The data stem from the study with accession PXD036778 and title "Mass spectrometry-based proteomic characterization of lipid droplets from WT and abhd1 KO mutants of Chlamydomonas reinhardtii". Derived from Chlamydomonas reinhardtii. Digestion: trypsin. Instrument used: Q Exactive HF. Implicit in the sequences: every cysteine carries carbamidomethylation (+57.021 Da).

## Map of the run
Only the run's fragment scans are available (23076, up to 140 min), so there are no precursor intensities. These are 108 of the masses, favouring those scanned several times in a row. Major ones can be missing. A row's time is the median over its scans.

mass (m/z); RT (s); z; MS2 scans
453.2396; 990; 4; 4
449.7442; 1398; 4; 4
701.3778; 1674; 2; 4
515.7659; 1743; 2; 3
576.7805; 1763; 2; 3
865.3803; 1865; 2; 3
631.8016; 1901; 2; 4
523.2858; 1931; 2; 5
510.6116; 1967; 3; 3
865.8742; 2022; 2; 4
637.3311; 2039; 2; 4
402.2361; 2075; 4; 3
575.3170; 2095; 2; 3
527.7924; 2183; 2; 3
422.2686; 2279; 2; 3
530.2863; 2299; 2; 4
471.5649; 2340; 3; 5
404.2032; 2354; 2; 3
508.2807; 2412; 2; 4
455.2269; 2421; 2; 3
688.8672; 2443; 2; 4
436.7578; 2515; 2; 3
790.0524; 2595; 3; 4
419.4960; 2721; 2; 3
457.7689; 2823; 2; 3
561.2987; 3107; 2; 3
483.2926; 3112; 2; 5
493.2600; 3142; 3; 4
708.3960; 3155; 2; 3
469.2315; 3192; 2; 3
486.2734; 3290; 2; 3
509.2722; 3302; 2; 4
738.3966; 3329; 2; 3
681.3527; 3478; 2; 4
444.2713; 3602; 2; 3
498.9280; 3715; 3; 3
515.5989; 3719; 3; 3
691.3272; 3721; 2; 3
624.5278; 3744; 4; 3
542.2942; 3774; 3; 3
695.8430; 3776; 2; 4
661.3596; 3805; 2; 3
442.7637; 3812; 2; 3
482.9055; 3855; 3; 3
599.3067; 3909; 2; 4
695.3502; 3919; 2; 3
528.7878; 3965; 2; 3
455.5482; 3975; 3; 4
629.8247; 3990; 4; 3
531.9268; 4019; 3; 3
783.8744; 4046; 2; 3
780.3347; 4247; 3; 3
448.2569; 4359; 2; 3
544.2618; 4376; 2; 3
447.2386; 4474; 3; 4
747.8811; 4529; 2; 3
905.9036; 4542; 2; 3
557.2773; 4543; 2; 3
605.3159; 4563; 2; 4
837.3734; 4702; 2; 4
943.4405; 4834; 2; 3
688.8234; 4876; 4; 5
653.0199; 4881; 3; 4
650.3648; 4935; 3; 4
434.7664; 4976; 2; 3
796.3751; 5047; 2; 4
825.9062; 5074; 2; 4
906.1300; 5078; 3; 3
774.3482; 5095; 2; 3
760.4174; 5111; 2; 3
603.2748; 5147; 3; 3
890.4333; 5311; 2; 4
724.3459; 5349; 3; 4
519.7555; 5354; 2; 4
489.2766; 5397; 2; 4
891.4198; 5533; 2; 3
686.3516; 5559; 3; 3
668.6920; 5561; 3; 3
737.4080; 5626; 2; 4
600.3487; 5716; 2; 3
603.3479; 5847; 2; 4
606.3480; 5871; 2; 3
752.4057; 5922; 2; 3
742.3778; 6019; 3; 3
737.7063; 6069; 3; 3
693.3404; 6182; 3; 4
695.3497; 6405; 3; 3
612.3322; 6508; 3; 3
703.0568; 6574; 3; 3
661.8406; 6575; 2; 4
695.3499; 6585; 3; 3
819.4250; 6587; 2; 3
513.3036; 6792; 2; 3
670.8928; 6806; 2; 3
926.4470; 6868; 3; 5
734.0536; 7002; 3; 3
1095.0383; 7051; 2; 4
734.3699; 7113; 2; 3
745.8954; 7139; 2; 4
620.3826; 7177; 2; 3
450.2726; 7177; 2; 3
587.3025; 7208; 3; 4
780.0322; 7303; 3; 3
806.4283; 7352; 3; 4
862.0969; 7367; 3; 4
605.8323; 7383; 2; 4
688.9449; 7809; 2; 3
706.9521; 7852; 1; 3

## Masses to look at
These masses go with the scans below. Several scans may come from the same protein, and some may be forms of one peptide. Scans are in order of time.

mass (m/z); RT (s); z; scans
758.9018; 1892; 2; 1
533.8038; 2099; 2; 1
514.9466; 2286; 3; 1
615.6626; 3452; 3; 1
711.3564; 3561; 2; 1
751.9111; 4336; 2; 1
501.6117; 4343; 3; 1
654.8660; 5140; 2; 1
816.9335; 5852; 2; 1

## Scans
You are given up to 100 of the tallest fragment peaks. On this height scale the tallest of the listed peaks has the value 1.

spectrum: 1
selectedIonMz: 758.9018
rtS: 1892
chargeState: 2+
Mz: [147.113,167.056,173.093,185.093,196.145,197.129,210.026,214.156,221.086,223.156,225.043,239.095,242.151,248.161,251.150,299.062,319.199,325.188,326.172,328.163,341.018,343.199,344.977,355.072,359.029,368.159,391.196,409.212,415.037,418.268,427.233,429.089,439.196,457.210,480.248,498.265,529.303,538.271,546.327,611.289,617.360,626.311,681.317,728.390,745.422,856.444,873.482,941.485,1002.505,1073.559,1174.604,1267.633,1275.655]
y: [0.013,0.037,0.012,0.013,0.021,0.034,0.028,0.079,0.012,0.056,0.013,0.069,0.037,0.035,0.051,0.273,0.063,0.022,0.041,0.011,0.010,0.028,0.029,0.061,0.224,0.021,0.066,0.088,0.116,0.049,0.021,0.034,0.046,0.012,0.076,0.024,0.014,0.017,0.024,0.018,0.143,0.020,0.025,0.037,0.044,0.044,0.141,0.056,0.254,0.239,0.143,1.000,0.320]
Assignments: y1 +K at 147.113 | y2 +T at 248.161 | y3 +A at 319.199 | y4 +V at 418.268 | y5 +Q at 546.327 | y6 +A at 617.360 | y7 +Q at 745.422 | y8 +Q at 873.482 | y10 +AE at 1073.559 | y11 +T at 1174.604 | y12 +T at 1275.655 | b2 +QL at 242.151 | b3 +T at 343.199 | y5-NH3 at 529.303 | y7-NH3 at 728.390 | b3-H2O at 325.188 | b3-NH3 at 326.172 | b6-H2O at 626.311 | a2 at 214.156 | int TA at 173.093 | int QQA at 328.163 | int QAQV at 427.233
Candidate peptides:
1. QLTTAEQQAQVATK [0.99]
From: Uncharacterized protein (CHLRE_07g341100v5, A0A2K3DKP4)

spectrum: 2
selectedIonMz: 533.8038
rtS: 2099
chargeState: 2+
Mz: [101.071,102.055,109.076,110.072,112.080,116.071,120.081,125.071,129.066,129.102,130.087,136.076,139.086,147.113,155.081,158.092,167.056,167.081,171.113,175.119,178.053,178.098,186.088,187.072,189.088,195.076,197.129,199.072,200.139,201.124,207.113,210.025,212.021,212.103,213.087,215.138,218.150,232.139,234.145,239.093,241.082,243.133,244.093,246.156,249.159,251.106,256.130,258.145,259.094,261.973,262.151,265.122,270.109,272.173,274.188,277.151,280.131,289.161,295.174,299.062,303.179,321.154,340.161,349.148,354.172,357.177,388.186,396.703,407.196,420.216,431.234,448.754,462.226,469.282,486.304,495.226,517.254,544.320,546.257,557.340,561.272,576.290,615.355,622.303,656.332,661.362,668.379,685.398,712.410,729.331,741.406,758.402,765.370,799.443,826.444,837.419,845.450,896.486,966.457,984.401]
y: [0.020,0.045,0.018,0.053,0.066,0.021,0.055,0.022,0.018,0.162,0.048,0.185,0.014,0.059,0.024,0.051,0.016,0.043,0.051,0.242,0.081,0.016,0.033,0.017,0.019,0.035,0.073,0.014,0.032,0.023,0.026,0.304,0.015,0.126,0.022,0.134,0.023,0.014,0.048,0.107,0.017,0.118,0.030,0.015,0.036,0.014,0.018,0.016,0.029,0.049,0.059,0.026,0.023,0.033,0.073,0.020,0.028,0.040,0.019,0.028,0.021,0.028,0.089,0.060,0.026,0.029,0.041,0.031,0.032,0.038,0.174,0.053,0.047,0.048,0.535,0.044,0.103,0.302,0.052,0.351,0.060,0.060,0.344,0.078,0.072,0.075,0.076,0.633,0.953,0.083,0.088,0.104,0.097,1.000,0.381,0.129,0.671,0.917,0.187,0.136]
Assignments: y1 +R at 175.119 | y4 +PTL at 486.304 | y5 +A at 557.340 | y6 +Q at 685.398 | y7 +N at 799.443 | y8^2 +P at 448.754 | b2 +AV at 171.113 | y1-NH3 at 158.092 | y4-NH3 at 469.282 | y6-NH3 at 668.379 | int PNQ at 340.161 | imm(Q) at 101.071
Candidate peptides:
1. AVPNQAPTLR [0.99]
From: Uncharacterized protein (CHLRE_16g680600v5, A0A2K3CV40)

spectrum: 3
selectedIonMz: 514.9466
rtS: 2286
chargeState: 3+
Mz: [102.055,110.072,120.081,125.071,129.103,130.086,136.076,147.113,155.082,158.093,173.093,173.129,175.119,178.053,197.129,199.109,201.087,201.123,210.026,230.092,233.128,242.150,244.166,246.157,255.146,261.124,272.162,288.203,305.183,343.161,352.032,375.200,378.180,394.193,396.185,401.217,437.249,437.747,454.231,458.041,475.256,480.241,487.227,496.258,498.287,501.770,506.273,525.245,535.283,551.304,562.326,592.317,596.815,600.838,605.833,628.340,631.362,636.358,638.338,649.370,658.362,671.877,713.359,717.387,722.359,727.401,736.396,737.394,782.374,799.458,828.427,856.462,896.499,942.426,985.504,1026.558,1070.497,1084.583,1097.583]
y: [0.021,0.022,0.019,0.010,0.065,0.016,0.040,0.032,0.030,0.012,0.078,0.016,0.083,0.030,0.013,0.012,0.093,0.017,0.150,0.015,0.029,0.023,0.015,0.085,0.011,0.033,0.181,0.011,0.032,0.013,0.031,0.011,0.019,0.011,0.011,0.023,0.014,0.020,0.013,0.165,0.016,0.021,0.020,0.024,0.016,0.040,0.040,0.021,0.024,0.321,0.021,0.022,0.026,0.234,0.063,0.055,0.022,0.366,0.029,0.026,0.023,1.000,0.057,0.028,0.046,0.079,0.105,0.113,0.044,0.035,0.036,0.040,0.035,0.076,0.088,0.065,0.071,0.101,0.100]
Assignments: y1 +R at 175.119 | y2 +A at 246.157 | y3 +E at 375.200 | y6 +QTL at 717.387 | y7^2 +R at 437.249 | y8^2 +E at 501.770 | y9^2 +V at 551.304 | y10^2 +V at 600.838 | y11^2 +A at 636.358 | y12^2 +A at 671.877 | y13^2 +E at 736.396 | b2 +AE at 201.087 | b4 +AA at 343.161 | y1-NH3 at 158.093 | y7-NH3 at 856.462 | y8-NH3 at 985.504 | y9-NH3 at 1084.583 | a2 at 173.093 | int AAV at 242.150 | imm(E) at 102.055
Candidate peptides:
1. AEAAVVERQTLEAR [0.99]
From: Uncharacterized protein (CHLRE_17g707900v5, A8IR98)

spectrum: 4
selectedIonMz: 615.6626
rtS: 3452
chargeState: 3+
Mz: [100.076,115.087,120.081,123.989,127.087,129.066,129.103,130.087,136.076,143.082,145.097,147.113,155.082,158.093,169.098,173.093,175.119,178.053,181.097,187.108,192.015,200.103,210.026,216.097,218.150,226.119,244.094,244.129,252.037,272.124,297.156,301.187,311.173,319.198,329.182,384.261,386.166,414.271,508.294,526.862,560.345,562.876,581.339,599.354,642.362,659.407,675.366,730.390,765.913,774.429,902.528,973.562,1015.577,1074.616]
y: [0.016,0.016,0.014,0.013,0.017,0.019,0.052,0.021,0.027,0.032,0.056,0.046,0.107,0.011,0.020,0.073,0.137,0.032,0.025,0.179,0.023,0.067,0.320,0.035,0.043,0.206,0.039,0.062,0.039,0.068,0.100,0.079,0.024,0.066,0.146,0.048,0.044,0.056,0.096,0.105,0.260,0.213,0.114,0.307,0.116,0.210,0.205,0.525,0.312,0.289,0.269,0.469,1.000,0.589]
Assignments: y1 +K at 147.113 | y2 +A at 218.150 | y3 +T at 319.198 | y6 +NEL at 675.366 | y7 +V at 774.429 | y8 +K at 902.528 | y9 +A at 973.562 | y10 +T at 1074.616 | y15^2 at 730.390 | y16^2 +A at 765.913 | b2 +AT at 173.093 | b3 +A at 244.129 | y1-H2O at 129.103 | y1-NH3 at 130.087 | y3-H2O at 301.187 | y4-H2O at 414.271 | y6-H2O^2 at 329.182 | b2-H2O at 155.082 | b3-H2O at 226.119 | b4-H2O at 297.156 | a2 at 145.097 | int AA-CO at 115.087 | int AG at 129.066 | int AA at 143.082 | int AAG at 200.103 | int NE-CO at 216.097 | int NE at 244.094
Candidate peptides:
1. ATAAAGAADATAKVNELTAK [0.99]
From: Uncharacterized protein (CHLRE_17g707900v5, A8IR98)

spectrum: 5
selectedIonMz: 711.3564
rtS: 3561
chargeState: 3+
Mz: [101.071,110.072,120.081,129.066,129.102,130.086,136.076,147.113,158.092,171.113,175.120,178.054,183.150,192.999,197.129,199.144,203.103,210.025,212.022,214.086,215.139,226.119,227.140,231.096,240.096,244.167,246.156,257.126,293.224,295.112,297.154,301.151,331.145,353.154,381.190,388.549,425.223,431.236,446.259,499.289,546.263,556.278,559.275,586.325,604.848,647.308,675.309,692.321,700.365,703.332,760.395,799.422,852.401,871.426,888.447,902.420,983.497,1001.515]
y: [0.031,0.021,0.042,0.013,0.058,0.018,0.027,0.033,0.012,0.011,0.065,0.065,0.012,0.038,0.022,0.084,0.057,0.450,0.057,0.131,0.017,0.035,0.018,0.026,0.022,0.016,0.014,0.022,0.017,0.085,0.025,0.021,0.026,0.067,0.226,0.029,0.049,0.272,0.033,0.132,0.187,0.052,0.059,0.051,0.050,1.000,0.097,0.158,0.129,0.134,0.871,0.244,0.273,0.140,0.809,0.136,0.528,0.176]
Assignments: y1 +R at 175.120 | y2 +A at 246.156 | y4 +AN at 431.236 | y5 +D at 546.263 | y6 +T at 647.308 | y7 +L at 760.395 | y8 +Q at 888.447 | y10^2 +TQ at 559.275 | b2 +TE at 231.096 | b6 at 703.332 | b8 +AQ at 902.420 | y1-NH3 at 158.092 | y8-NH3 at 871.426 | a2 at 203.103 | int LT-H2O at 197.129 | int LT at 215.139 | int QQ at 257.126 | int TAQ at 301.151 | imm(Q) at 101.071
Candidate peptides:
1. TEQDKTAQLTQQLTDANAR [0.99]
From: Uncharacterized protein (CHLRE_17g707900v5, A8IR98)

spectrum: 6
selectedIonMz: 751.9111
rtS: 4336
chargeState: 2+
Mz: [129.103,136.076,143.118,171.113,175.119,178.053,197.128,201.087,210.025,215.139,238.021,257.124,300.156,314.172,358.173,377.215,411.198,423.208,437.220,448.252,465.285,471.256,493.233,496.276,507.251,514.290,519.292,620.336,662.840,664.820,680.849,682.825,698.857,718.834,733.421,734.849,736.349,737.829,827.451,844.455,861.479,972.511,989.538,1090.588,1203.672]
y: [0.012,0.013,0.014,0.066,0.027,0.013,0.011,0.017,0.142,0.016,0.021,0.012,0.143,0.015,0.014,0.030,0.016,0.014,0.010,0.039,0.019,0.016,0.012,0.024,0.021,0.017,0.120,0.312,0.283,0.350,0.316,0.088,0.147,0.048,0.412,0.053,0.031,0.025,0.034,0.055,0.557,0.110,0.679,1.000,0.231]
Assignments: y1 +R at 175.119 | y3 +TT at 377.215 | y4 +A at 448.252 | y5 +A at 519.292 | y6 +T at 620.336 | y7 +L at 733.421 | y8 +Q at 861.479 | y9 +Q at 989.538 | y10 +T at 1090.588 | y11 +L at 1203.672 | b2 +VA at 171.113 | b3 +E at 300.156 | b5 +LT at 514.290 | y8-NH3 at 844.455 | y9-NH3 at 972.511 | b5-H2O at 496.276 | a2 at 143.118 | int LT-H2O at 197.128 | int AE at 201.087 | int LT at 215.139 | int QQ at 257.124 | int AEL at 314.172 | int TQQ at 358.173 | int LTQQ at 471.256
Candidate peptides:
1. VAELTQQLTAATTR [0.99]
From: Uncharacterized protein (CHLRE_17g707900v5, A8IR98)

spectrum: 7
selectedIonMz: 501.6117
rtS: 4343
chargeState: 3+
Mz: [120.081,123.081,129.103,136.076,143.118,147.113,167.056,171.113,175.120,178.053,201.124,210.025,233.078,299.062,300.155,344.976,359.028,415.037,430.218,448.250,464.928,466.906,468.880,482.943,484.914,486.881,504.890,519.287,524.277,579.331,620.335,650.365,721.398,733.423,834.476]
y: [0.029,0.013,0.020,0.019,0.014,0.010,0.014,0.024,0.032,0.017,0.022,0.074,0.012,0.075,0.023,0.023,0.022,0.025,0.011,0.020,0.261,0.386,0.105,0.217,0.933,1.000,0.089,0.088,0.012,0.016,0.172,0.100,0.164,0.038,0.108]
Same neutral mass as scan 6, at another charge and at about the same time. Recurring here: scan 6's b2, b3, y1, y4, y5, y6 and y7.
Assignments: y1 +R at 175.120 | y4 +ATT at 448.250 | y5 +A at 519.287 | y6 +T at 620.335 | y7 +L at 733.423 | b2 +VA at 171.113 | b3 +E at 300.155 | a2 at 143.118
Candidate peptides:
1. VAELTQQLTAATTR [0.90]
From: Uncharacterized protein (CHLRE_17g707900v5, A8IR98)

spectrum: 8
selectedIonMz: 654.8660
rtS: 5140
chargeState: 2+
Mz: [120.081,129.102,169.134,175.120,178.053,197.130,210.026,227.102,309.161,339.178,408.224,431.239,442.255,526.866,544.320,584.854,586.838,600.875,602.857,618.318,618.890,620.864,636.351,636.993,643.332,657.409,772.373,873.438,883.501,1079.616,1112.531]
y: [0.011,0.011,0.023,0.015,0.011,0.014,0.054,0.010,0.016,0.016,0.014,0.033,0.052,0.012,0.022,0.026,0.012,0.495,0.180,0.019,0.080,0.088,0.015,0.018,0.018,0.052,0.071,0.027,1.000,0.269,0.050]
Assignments: y1 +R at 175.120 | y5 at 431.239 | y6 +L at 544.320 | y7 +L at 657.409 | y9 +PE at 883.501 | y9^2 at 442.255 | y11 +PV at 1079.616 | b4-H2O at 309.161 | b5-H2O at 408.224 | int PV-CO at 169.134 | int PV at 197.130 | int PE at 227.102
Candidate peptides:
1. GATPVPELLAGGAR [0.90]
From: Uncharacterized protein (CHLRE_16g680600v5, A0A2K3CV40)

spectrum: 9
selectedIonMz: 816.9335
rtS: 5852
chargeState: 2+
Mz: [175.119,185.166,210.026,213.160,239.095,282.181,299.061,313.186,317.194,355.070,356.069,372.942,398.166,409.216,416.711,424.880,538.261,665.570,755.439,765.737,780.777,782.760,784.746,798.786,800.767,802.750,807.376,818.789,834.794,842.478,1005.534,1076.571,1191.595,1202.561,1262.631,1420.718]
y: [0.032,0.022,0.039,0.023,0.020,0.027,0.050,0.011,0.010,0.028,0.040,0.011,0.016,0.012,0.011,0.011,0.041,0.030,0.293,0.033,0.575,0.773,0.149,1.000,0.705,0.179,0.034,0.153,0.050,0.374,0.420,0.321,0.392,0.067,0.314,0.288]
Assignments: y1 +R at 175.119 | y3 +AA at 317.194 | y7 at 755.439 | y8 +S at 842.478 | y9 +Y at 1005.534 | y10 +A at 1076.571 | y11 +D at 1191.595 | y12 +A at 1262.631 | y14 +SA at 1420.718 | b2 +VL at 213.160 | b3-H2O at 282.181 | a2 at 185.166
Candidate peptides:
1. VLSAADAYSPVLEAAR [0.99]
From: ditrans,polycis-polyprenyl diphosphate synthase [(2E,6E)-farnesyldiphosphate specific] (CHLRE_17g699650v5, A0A2K3CNU5)

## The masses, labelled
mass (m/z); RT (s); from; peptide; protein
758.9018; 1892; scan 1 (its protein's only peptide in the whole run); QLTTAEQQAQVATK; Uncharacterized protein (A0A2K3DKP4) (rests on one peptide)
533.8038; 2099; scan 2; AVPNQAPTLR; Uncharacterized protein (A0A2K3CV40)
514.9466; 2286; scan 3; AEAAVVERQTLEAR; Uncharacterized protein (A8IR98)
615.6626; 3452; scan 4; ATAAAGAADATAKVNELTAK; Uncharacterized protein (A8IR98)
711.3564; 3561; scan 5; TEQDKTAQLTQQLTDANAR; Uncharacterized protein (A8IR98)
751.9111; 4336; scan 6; VAELTQQLTAATTR; Uncharacterized protein (A8IR98)
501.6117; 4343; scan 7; VAELTQQLTAATTR; Uncharacterized protein (A8IR98)
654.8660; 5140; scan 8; GATPVPELLAGGAR; Uncharacterized protein (A0A2K3CV40)
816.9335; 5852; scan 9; VLSAADAYSPVLEAAR; ditrans,polycis-polyprenyl diphosphate synthase [(2E,6E)-farnesyldiphosphate specific] (A0A2K3CNU5)

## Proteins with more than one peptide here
- Scans 2 and 8: 2 peptides of Uncharacterized protein (CHLRE_16g680600v5, A0A2K3CV40). These scans cover residues 187-200 and 390-399 of its 879 residues.
- Scans 3, 4, 5, 6 and 7: 4 peptides of Uncharacterized protein (CHLRE_17g707900v5, A8IR98). These scans cover residues 58-110 and 184-197 of its 355 residues.